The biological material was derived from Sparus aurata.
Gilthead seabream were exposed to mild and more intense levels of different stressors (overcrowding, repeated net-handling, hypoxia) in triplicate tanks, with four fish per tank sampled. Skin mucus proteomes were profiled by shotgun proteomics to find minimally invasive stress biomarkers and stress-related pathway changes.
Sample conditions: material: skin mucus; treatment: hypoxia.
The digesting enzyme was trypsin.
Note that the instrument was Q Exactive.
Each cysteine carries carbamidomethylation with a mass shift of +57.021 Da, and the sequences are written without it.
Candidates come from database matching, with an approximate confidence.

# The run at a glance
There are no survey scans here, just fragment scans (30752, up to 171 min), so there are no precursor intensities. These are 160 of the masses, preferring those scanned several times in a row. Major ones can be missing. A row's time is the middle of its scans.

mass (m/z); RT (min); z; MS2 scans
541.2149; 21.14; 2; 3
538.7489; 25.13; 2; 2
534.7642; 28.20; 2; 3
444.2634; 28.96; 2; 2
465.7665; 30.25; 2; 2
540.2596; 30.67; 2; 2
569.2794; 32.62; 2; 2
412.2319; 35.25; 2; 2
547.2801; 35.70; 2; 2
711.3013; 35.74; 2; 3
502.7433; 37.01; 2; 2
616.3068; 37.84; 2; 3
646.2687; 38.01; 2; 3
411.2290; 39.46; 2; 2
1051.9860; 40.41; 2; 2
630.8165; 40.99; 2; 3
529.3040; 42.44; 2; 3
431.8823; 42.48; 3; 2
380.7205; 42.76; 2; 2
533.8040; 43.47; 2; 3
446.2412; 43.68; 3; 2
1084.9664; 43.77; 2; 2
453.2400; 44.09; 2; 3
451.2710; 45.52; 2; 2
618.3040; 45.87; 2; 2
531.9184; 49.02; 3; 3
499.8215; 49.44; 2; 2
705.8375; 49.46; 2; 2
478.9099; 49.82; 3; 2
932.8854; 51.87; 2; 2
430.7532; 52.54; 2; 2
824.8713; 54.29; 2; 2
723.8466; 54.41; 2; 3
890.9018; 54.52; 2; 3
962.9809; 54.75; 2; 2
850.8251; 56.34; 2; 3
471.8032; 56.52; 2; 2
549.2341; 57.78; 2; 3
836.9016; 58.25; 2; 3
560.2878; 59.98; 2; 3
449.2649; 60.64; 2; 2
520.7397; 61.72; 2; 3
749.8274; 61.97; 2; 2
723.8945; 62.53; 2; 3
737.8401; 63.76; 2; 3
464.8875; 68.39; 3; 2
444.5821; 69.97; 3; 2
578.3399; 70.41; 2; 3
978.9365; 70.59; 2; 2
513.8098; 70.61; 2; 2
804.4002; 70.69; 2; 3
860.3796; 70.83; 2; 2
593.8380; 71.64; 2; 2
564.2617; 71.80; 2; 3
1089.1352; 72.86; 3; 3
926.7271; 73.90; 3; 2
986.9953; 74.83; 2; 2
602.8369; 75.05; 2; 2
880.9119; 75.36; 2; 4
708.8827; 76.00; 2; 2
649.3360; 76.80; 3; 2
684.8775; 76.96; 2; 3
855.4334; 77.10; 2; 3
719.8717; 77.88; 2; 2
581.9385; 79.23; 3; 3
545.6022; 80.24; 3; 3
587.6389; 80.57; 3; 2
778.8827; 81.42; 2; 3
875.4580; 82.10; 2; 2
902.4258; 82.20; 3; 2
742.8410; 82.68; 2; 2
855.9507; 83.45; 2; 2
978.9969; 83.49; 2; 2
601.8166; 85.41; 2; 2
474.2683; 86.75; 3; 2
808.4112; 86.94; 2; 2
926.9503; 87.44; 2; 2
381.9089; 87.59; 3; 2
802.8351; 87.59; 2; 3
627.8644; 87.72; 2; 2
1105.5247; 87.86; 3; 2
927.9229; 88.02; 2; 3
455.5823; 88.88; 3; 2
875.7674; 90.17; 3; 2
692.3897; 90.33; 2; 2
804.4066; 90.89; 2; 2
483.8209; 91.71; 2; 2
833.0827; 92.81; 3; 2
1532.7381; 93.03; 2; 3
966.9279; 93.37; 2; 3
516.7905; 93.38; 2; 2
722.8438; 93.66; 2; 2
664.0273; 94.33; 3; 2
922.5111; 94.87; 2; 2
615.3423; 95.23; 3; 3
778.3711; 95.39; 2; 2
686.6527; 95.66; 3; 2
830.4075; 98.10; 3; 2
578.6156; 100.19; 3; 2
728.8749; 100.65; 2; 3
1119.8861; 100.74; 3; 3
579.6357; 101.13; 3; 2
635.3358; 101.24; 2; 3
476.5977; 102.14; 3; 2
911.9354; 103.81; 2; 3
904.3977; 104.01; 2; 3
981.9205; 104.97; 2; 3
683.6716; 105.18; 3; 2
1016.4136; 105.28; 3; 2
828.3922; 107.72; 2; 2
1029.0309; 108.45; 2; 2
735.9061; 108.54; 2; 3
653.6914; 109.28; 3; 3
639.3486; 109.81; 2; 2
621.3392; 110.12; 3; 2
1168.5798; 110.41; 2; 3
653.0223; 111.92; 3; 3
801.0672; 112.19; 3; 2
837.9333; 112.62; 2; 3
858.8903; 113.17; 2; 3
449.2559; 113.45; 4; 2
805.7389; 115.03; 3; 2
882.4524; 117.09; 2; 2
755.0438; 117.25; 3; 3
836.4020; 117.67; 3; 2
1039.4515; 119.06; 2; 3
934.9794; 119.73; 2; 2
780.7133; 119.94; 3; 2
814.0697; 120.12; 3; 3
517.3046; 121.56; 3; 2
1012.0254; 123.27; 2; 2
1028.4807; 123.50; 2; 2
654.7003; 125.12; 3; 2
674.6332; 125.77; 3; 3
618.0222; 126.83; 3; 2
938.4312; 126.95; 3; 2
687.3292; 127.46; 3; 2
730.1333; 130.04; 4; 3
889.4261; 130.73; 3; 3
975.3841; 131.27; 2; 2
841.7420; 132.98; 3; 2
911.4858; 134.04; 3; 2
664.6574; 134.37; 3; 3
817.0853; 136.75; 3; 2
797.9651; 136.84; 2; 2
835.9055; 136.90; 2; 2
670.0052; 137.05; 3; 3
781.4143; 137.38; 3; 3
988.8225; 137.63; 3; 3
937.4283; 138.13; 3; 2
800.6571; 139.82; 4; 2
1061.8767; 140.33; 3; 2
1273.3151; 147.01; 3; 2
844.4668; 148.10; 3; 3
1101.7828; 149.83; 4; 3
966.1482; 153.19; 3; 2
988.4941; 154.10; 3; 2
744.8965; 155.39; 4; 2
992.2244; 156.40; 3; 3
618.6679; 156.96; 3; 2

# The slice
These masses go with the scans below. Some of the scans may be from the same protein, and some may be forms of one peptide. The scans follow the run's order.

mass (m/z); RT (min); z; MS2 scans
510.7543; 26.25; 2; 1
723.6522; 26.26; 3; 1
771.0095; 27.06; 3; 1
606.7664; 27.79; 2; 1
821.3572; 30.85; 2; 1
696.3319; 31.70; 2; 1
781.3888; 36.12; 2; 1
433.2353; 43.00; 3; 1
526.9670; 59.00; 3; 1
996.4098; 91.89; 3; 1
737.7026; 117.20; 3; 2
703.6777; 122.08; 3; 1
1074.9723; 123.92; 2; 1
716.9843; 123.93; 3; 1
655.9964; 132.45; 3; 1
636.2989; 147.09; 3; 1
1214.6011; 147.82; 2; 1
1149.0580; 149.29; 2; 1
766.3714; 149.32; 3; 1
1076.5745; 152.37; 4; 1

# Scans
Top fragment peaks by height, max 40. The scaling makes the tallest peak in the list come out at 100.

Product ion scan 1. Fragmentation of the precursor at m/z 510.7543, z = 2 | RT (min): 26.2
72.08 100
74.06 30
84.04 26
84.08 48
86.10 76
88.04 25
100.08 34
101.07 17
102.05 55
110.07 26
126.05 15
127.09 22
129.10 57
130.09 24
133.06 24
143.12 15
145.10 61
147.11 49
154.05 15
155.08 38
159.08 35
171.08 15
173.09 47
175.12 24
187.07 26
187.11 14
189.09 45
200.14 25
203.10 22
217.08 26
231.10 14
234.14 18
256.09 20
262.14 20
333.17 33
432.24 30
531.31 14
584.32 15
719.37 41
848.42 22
Possible peptides:
  ATEGMVVADK - almost certain, 99%
From: Proteasome subunit beta (PSMB7, A0A671XMX3)
Matched peaks: y1 +K 147.11, y2 +D 262.14, y3 +A 333.17, y4 +V 432.24, y5 +V 531.31, y7 +GM 719.37, y8 +E 848.42, b2 +AT 173.09, y1-H2O 129.10, y1-NH3 130.09, b2-H2O 155.08, a2 145.10, imm. V 72.08, imm. T 74.06, imm. E-H2O 84.04, imm. K-NH3 84.08, imm. D 88.04, imm. E 102.05

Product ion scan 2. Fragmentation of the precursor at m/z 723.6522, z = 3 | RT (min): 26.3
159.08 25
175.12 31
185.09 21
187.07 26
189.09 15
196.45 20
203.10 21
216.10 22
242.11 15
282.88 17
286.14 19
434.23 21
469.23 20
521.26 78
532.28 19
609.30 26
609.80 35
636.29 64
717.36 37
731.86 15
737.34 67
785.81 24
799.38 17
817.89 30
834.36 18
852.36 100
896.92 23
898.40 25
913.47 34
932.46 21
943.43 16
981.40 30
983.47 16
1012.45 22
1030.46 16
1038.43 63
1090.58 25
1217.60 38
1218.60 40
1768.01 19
Possible peptides:
  KSPLEEDSGSTGEDTDSTASR - almost certain, 99%
From: Stromal interaction molecule 1a (STIM1, A0A671Y6L4)
Matched peaks: y1 +R 175.12, y4 +TAS 434.23, y5 +S 521.26, y6 +D 636.29, y7 +T 737.34, y8 +D 852.36, y9 +E 981.40, y10 +G 1038.43, b7 799.38, b9 +SG 943.43, b10 +S 1030.46, y8-H2O 834.36, b10-H2O 1012.45, internal-TG 159.08, internal-SP 185.09, internal-GE 187.07, internal-ST 189.09, internal-PLEE 469.23

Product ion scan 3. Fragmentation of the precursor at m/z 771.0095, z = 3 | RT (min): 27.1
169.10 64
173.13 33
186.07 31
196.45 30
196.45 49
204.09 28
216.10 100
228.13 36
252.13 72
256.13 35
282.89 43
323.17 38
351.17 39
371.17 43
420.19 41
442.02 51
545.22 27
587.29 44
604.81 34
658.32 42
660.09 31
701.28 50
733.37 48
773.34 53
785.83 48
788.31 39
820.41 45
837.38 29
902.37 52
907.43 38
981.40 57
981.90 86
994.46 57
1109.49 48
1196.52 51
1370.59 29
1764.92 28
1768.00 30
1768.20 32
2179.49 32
Possible peptides:
  SQNPSSTAPASSSDSSSSLEQEK - highly likely, 90%
From: SET binding factor 2 (SBF2, A0A671WT55)
Matched peaks: y6 733.37, y7 +S 820.41, y8 +S 907.43, y9 +S 994.46, y10 +D 1109.49, y11 +S 1196.52, y13 +SS 1370.59, b2 +SQ 216.10, b8 773.34, internal-PAS 256.13, internal-PASSSD 545.22

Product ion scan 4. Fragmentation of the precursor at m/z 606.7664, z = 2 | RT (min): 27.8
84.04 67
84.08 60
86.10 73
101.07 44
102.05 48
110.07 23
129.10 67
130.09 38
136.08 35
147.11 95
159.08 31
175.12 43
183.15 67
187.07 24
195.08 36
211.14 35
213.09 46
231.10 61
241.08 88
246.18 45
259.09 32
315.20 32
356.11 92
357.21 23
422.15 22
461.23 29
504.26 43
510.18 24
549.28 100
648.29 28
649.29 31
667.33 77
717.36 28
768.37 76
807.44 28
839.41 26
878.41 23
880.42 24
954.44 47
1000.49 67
Possible peptides:
  EEDATYEEVK - almost certain, 99%
From: Hsp90 co-chaperone Cdc37 (CDC37, A0A671V4U5)
Matched peaks: y1 +K 147.11, y2 +V 246.18, y4 +EE 504.26, y5 +Y 667.33, y6 +T 768.37, y7 +A 839.41, y8 +D 954.44, b2 +EE 259.09, y1-H2O 129.10, y1-NH3 130.09, y3-H2O 357.21, b2-H2O 241.08, b3-H2O 356.11, a1 102.05, a2 231.10, internal-DA-CO 159.08, internal-DA 187.07, internal-YEE 422.15, imm. E-H2O 84.04, imm. K-NH3 84.08, imm. Y 136.08

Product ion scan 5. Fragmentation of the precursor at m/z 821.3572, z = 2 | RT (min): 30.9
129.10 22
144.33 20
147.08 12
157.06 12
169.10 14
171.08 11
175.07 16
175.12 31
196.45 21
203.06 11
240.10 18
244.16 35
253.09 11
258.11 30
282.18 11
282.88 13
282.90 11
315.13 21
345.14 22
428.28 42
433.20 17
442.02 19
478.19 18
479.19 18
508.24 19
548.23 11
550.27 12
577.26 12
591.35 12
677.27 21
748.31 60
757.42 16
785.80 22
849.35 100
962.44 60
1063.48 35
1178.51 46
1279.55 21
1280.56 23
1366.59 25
Possible peptides:
  SSTSTDTLTAEDEER - almost certain, 99%
From: Family with sequence similarity 83 member B (FAM83B, A0A671YQI9)
Matched peaks: y1 +R 175.12, y3 +EE 433.20, y4 +D 548.23, y5 +E 677.27, y6 +A 748.31, y7 +T 849.35, y8 +L 962.44, y9 +T 1063.48, y10 +D 1178.51, y11 +T 1279.55, y12 +S 1366.59, b2 +SS 175.07, b2-H2O 157.06, b3-H2O 258.11, b4-H2O 345.14, a2 147.08, y11 isotope 1280.56

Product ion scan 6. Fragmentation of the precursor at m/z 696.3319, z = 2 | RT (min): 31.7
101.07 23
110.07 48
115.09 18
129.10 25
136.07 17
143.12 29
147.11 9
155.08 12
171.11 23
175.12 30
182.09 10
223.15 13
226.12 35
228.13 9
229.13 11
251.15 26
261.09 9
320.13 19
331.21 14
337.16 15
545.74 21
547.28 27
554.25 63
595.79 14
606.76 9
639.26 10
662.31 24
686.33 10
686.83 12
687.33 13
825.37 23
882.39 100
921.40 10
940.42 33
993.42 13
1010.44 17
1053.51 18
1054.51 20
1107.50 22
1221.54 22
Possible peptides:
  VAGGPQGYDSEGVR - almost certain, 99%
From: DNA replication licensing factor MCM6 (MCM6, A0A671TUN1)
Matched peaks: y1 +R 175.12, y3 +GV 331.21, y5 +SE 547.28, y6 +D 662.31, y7 +Y 825.37, y8 +G 882.39, y9 +Q 1010.44, y10 +P 1107.50, y10 2+ 554.25, y12 +GG 1221.54, b2 +VA 171.11, b3 +G 228.13, y9-NH3 993.42, y10-NH3 2+ 545.74, a2 143.12, precursor-H2O 2+ 687.33, internal-GP 155.08, internal-PQ 226.12, imm. Q 101.07, imm. Y 136.07

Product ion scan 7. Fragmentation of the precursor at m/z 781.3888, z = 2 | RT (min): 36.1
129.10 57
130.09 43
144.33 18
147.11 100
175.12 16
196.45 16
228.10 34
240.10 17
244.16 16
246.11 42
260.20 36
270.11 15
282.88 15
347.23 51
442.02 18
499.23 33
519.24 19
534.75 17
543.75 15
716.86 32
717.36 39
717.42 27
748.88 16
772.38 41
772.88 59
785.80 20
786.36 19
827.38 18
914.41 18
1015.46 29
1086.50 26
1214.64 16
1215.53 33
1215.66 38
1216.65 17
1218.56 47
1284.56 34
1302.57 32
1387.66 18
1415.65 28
Possible peptides:
  ELREEEQTAESIK - almost certain, 99%
From: DNA replication licensing factor MCM6 (MCM6, A0A671TUN1)
Matched peaks: y1 +K 147.11, y2 +I 260.20, y3 +S 347.23, y12 2+ 716.86, b6 786.36, b7 +Q 914.41, b8 +T 1015.46, b9 +A 1086.50, b9 2+ 543.75, b10 +E 1215.53, b11 +S 1302.57, b12 +I 1415.65, y1-H2O 129.10, y1-NH3 130.09, b8-H2O 2+ 499.23, b9-H2O 2+ 534.75, b11-H2O 1284.56, a12 1387.66, precursor-H2O 2+ 772.38, precursor-NH3 2+ 772.88, y12 2+ isotope 717.36

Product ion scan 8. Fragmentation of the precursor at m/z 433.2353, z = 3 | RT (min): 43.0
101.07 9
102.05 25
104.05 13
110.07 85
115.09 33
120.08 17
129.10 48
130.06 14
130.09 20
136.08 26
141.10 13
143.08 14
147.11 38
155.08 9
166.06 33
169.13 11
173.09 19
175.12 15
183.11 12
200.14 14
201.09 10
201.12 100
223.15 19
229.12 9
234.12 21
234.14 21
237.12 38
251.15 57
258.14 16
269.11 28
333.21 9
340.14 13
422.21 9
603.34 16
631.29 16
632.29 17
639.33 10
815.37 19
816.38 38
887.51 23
Possible peptides:
  AAMHPVTSGLVSK - highly likely, 90%
From: Leukotriene A(4) hydrolase (LTA4H, A0A671UFN3)
Matched peaks: y1 +K 147.11, y2 +S 234.14, y3 +V 333.21, y9 887.51, b2 +AA 143.08, y1-H2O 129.10, y1-NH3 130.09, a2 115.09, internal-SGL 258.14, internal-AMH 340.14, imm. M 104.05, imm. H 110.07

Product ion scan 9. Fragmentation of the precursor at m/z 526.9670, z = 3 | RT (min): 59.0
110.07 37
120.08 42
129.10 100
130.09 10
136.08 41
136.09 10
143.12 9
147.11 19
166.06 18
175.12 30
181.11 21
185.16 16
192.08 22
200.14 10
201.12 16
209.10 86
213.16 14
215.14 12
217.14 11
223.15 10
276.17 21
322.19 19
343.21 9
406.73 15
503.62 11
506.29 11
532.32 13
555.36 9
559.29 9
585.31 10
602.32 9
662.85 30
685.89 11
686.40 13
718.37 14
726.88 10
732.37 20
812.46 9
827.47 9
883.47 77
Possible peptides:
  AHIVFKPNLQQQR - almost certain, 99%
From: Inter-alpha-trypsin inhibitor heavy chain 2 (ITIH2, A0A671XUQ4)
Matched peaks: y1 +R 175.12, y4 +QQQ 559.29, y7 +PNL 883.47, y8 2+ +K 506.29, y11 2+ +IVF 685.89, b2 +AH 209.10, b3 +I 322.19, a2 181.11, imm. H 110.07, imm. F 120.08, y11 2+ isotope 686.40

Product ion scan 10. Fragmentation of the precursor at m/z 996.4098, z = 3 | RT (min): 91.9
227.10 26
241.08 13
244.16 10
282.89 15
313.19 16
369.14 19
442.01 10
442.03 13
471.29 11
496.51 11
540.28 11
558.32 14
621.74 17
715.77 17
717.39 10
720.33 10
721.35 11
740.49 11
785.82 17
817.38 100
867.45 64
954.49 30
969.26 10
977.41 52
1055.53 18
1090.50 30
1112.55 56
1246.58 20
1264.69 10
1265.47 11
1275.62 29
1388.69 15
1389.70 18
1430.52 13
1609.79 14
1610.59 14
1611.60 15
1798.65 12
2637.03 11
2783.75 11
Possible peptides:
  [Gln->pyro-Glu]-QEQPESGGCTHASEEMGVLCPNGCELK - highly likely, 90%
From: Fibrinogen beta chain (fgb, A0A671UJ46)
Matched peaks: y6 720.33, y7 +P 817.38, y8 +C 977.41, y9 +L 1090.50, y11 +GV 1246.58, b2 +[Gln->pyro-Glu]-QE 241.08, b3 +Q 369.14, b12 1265.47, b15 +SEE 1610.59, b17 +MG 1798.65, b15 isotope 1611.60

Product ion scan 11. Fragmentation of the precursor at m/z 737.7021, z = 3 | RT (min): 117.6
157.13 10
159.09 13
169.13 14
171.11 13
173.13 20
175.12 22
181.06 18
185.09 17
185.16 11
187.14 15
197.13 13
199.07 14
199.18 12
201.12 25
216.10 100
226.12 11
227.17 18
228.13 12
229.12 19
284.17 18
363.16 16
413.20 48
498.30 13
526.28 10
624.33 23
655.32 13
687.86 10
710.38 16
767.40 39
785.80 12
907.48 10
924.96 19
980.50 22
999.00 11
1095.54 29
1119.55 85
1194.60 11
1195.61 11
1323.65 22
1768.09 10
Possible peptides:
  SQFPSLDIEVDGGVGPDTIHK - almost certain, 99%
From: Ribulose-phosphate 3-epimerase (RPEL1, A0A671WDW9)
Matched peaks: y2 +HK 284.17, y4 +TI 498.30, y6 +PD 710.38, y7 +G 767.40, y10 +GGV 980.50, y11 +D 1095.54, y12 +V 1194.60, y13 +E 1323.65, y18 2+ 924.96, b2 +SQ 216.10, b3 +F 363.16, b2-NH3 199.07, internal-PSLD 413.20, internal-PSLDI 526.28, internal-PSLDIE 655.32, y12 isotope 1195.61

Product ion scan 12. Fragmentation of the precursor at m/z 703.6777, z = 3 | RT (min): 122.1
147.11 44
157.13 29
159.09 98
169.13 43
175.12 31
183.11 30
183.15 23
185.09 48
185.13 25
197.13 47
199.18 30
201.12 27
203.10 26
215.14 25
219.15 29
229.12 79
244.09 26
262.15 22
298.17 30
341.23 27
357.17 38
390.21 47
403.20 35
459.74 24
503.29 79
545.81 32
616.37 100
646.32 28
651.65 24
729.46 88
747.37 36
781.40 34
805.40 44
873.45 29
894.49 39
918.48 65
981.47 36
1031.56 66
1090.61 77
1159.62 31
Possible peptides:
  VFCDQTSQNGGWLLIQSR - highly likely, 90%
From: Fibrinogen beta chain (fgb, A0A671UJ46)
Matched peaks: y1 +R 175.12, y2 +S 262.15, y3 +Q 390.21, y4 +I 503.29, y5 +L 616.37, y6 +L 729.46, a2 219.15, imm. W 159.09

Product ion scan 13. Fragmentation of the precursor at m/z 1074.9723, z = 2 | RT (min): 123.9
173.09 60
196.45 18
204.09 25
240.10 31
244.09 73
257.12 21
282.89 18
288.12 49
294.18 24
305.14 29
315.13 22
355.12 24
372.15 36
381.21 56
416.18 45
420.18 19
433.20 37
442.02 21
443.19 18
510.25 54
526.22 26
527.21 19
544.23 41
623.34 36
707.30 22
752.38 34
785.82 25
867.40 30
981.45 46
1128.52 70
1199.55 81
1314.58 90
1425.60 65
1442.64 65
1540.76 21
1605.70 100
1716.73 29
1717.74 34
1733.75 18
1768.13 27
Possible peptides:
  TADQQYQDAFNDELESFK - almost certain, 99%
From: Hsp90 co-chaperone Cdc37 (CDC37, A0A671V4U5)
Matched peaks: y2 +FK 294.18, y3 +S 381.21, y4 +E 510.25, y5 +L 623.34, y6 +E 752.38, y7 +D 867.40, y8 +N 981.45, y9 +F 1128.52, y10 +A 1199.55, y11 +D 1314.58, y12 +Q 1442.64, y13 +Y 1605.70, y14 +Q 1733.75, b2 +TA 173.09, b3 +D 288.12, b4 +Q 416.18, b5 +Q 544.23, b6 +Y 707.30, y12-NH3 1425.60, y14-NH3 1716.73, b5-H2O 526.22, b5-NH3 527.21, internal-DQ 244.09, internal-QQ 257.12, internal-ADQ 315.13, internal-DQQ 372.15, internal-QQY 420.18, internal-ADQQ 443.19, y14-NH3 isotope 1717.74

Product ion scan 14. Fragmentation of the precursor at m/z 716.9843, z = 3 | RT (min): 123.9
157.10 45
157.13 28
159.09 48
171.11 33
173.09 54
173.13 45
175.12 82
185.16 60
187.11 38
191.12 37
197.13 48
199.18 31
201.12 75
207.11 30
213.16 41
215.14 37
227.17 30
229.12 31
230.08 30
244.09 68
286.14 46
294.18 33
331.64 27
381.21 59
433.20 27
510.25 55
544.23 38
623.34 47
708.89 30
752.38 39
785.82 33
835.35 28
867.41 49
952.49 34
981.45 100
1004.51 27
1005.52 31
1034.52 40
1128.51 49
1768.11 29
Same neutral mass as scan 13, in a different charge state and at about the same time. Recurring here: that scan's y2, y3, y4, y5, y6, y7, y8 and y9.
Possible peptides:
  TADQQYQDAFNDELESFK - almost certain, 99%
From: Hsp90 co-chaperone Cdc37 (CDC37, A0A671V4U5)
Matched peaks: y2 +FK 294.18, y3 +S 381.21, y4 +E 510.25, y5 +L 623.34, y6 +E 752.38, y7 +D 867.41, y8 +N 981.45, y9 +F 1128.51, b2 +TA 173.09, b5 +DQQ 544.23, b7 +YQ 835.35

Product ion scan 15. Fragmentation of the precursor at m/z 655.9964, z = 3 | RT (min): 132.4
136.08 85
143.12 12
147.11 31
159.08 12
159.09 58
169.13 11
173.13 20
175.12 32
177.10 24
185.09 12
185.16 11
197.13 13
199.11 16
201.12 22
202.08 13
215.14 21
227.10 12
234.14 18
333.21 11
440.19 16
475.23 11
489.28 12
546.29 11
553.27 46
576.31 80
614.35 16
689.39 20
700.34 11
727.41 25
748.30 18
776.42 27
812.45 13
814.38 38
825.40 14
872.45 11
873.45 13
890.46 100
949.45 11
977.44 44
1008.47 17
Possible peptides:
  STNHIFNYVNSISNSLR - almost certain, 99%
From: Fibrinogen beta chain (fgb, A0A671UJ46)
Matched peaks: y1 +R 175.12, y4 +NSL 489.28, y5 +S 576.31, y6 +I 689.39, y7 +S 776.42, y8 +N 890.46, b4 440.19, b5 +I 553.27, b6 +F 700.34, b7 +N 814.38, b8 +Y 977.44, y8-H2O 872.45, a8 949.45, internal-SI-CO 173.13, internal-SI 201.12, internal-NS 202.08, imm. Y 136.08, y8-H2O isotope 873.45

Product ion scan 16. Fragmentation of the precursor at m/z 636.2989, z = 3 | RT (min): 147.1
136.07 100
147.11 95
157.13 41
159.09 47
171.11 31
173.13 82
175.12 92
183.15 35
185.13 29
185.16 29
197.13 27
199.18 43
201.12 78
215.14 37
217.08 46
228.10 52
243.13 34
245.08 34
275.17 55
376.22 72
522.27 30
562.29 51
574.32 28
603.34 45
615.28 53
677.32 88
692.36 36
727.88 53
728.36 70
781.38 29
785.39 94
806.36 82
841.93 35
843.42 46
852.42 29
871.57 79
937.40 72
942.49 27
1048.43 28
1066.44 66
Possible peptides:
  MGPTEVLIEMEDWTGAK - highly likely, 90%
From: Fibrinogen beta chain (fgb, A0A671UJ46)
Matched peaks: y1 +K 147.11, y3 +GA 275.17, y4 +T 376.22, y5 +W 562.29, y6 +D 677.32, y7 +E 806.36, y8 +M 937.40, y9 +E 1066.44, b6 615.28, b7 +L 728.36, y2-NH3 201.12, y9-H2O 1048.43, internal-IE-CO 215.14, internal-ED-CO 217.08, internal-IE 243.13, internal-ED 245.08, imm. W 159.09

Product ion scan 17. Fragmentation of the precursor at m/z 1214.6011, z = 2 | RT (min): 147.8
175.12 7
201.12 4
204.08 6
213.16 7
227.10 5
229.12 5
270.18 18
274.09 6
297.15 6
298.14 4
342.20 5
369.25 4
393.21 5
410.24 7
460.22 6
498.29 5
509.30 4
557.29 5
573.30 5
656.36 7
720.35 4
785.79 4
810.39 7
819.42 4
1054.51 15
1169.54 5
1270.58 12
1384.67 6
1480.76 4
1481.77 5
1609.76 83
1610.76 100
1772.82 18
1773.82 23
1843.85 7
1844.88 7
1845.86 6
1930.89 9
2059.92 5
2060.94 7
Possible peptides:
  GVLVESAYPEITDMICTNIFR - almost certain, 99%
From: Serine/threonine protein phosphatase 2A regulatory subunit (PPP2R5A, A0A671VE42)
Matched peaks: y1 +R 175.12, y6 810.39, y8 +MI 1054.51, y9 +D 1169.54, y10 +T 1270.58, y13 +PEI 1609.76, y14 +Y 1772.82, y15 +A 1843.85, y16 +S 1930.89, y17 +E 2059.92, b3 +GVL 270.18, b4 +V 369.25, b5 +E 498.29, b7 +SA 656.36, b8 +Y 819.42, internal-VE-CO 201.12, internal-VL 213.16, internal-PE 227.10, internal-VE 229.12, internal-LVE 342.20, y13 isotope 1610.76, y14 isotope 1773.82, y17 isotope 2060.94

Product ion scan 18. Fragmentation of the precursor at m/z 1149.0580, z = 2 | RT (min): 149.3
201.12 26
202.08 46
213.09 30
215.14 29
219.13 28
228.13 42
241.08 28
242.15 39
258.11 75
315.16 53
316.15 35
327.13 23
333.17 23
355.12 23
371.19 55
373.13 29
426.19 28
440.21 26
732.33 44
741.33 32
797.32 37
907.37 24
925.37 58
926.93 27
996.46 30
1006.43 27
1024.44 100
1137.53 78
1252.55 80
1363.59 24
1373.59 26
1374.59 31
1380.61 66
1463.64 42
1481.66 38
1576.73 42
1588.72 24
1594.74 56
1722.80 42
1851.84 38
Possible peptides:
  EENVGMHQVLDQTLQELNSL - almost certain, 99%
From: Tropomyosin 4b (tpm4b, A0A671YYI6)
Matched peaks: y2 +SL 219.13, y3 +N 333.17, b3 +EEN 373.13, b7 797.32, b8 +Q 925.37, b9 +V 1024.44, b10 +L 1137.53, b11 +D 1252.55, b12 +Q 1380.61, b13 +T 1481.66, b13 2+ 741.33, b14 +L 1594.74, b15 +Q 1722.80, b16 +E 1851.84, y2-H2O 201.12, y3-H2O 315.16, y3-NH3 316.15, b2-H2O 241.08, b3-H2O 355.12, b8-H2O 907.37, b9-H2O 1006.43, b12-NH3 1363.59, b13-H2O 1463.64, b13-H2O 2+ 732.33, b14-H2O 1576.73, internal-NS 202.08, internal-TL 215.14, internal-QV 228.13, internal-LQ 242.15, internal-QE 258.11, internal-LQE 371.19

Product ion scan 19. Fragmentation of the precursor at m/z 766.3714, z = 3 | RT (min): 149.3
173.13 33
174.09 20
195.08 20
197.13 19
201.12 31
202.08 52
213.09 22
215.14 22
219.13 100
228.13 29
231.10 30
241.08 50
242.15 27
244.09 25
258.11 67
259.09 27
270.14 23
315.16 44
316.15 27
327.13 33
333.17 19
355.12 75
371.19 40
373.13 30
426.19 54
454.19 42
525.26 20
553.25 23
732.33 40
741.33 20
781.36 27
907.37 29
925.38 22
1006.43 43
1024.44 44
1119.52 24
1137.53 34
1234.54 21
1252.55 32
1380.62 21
Same neutral mass as scan 18, at another charge and at about the same time. The peaks in common include that scan's b8, b9, b10, b11, b12, b13 2+, y2 and y3.
Possible peptides:
  EENVGMHQVLDQTLQELNSL - almost certain, 99%
From: Tropomyosin 4b (tpm4b, A0A671YYI6)
Matched peaks: y2 +SL 219.13, y3 +N 333.17, b2 +EE 259.09, b3 +N 373.13, b8 925.38, b9 +V 1024.44, b10 +L 1137.53, b11 +D 1252.55, b12 +Q 1380.62, b13 2+ +T 741.33, y2-H2O 201.12, y3-H2O 315.16, y3-NH3 316.15, b2-H2O 241.08, b3-H2O 355.12, b4-H2O 454.19, b8-H2O 907.37, b9-H2O 1006.43, b10-H2O 1119.52, b11-H2O 1234.54, b13-H2O 2+ 732.33, a2 231.10, internal-NS-CO 174.09, internal-TL-H2O 197.13, internal-NS 202.08, internal-TL 215.14, internal-QV 228.13, internal-LQ 242.15, internal-EN 244.09, internal-QE 258.11, internal-LQE 371.19

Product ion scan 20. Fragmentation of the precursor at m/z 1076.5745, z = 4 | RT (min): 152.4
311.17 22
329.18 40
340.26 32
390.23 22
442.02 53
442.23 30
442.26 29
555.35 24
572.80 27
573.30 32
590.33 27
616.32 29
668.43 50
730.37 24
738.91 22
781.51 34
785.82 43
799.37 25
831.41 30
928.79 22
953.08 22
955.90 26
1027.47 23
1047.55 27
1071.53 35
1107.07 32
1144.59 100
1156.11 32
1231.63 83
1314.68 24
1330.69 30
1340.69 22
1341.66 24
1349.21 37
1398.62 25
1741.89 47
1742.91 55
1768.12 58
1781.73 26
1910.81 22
Possible peptides:
  LIISQLLYDGYTNIANSLVNEVKPQSVVSPSEQLMQLAK - highly likely, 90%
From: Cleavage stimulation factor subunit 1 (CSTF1, A0A671X343)
Matched peaks: y5 590.33, y9 1047.55, y10 +P 1144.59, y10 2+ 572.80, y11 +S 1231.63, y11 2+ 616.32, y12 +V 1330.69, y16 1741.89, y21 2+ 1156.11, b3 +LII 340.26, b5 +SQ 555.35, b6 +L 668.43, b7 +L 781.51, y4-NH3 442.26, y5-NH3 573.30, internal-ISQ-H2O 311.17, internal-ISQ 329.18, internal-LLY 390.23, internal-VNEV 442.23, y16 isotope 1742.91

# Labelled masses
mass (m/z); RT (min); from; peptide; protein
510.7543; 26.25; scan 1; ATEGMVVADK; PSMB7
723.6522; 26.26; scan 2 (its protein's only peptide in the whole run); KSPLEEDSGSTGEDTDSTASR; STIM1 (rests on one peptide)
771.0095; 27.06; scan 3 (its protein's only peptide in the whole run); SQNPSSTAPASSSDSSSSLEQEK; SBF2 (rests on one peptide)
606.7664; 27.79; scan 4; EEDATYEEVK; CDC37
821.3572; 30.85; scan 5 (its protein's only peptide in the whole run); SSTSTDTLTAEDEER; FAM83B (rests on one peptide)
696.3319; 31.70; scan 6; VAGGPQGYDSEGVR; MCM6
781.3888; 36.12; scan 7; ELREEEQTAESIK; MCM6
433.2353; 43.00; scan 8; AAMHPVTSGLVSK; LTA4H
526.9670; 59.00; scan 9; AHIVFKPNLQQQR; ITIH2
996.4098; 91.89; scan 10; [Gln->pyro-Glu]-QEQPESGGCTHASEEMGVLCPNGCELK; fgb
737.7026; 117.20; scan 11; SQFPSLDIEVDGGVGPDTIHK; RPEL1
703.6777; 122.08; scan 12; VFCDQTSQNGGWLLIQSR; fgb
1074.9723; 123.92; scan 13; TADQQYQDAFNDELESFK; CDC37
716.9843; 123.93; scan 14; TADQQYQDAFNDELESFK; CDC37
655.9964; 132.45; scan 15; STNHIFNYVNSISNSLR; fgb
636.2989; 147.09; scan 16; MGPTEVLIEMEDWTGAK; fgb
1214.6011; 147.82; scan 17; GVLVESAYPEITDMICTNIFR; PPP2R5A
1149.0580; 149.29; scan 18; EENVGMHQVLDQTLQELNSL; tpm4b
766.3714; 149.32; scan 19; EENVGMHQVLDQTLQELNSL; tpm4b
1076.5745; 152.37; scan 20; LIISQLLYDGYTNIANSLVNEVKPQSVVSPSEQLMQLAK; CSTF1

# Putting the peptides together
- Scans 4, 13 and 14: 2 peptides of Hsp90 co-chaperone Cdc37 (CDC37, A0A671V4U5). These scans cover residues 247-264 and 359-368 of its 377 residues.
- Scans 6 and 7: 2 peptides of DNA replication licensing factor MCM6 (MCM6, A0A671TUN1). These scans cover residues 271-284 and 316-328 of its 874 residues.
- Scans 10, 12, 15 and 16: 4 peptides of Fibrinogen beta chain (fgb, A0A671UJ46). These scans cover residues 89-115, 142-158, 270-287 and 336-352 of its 493 residues.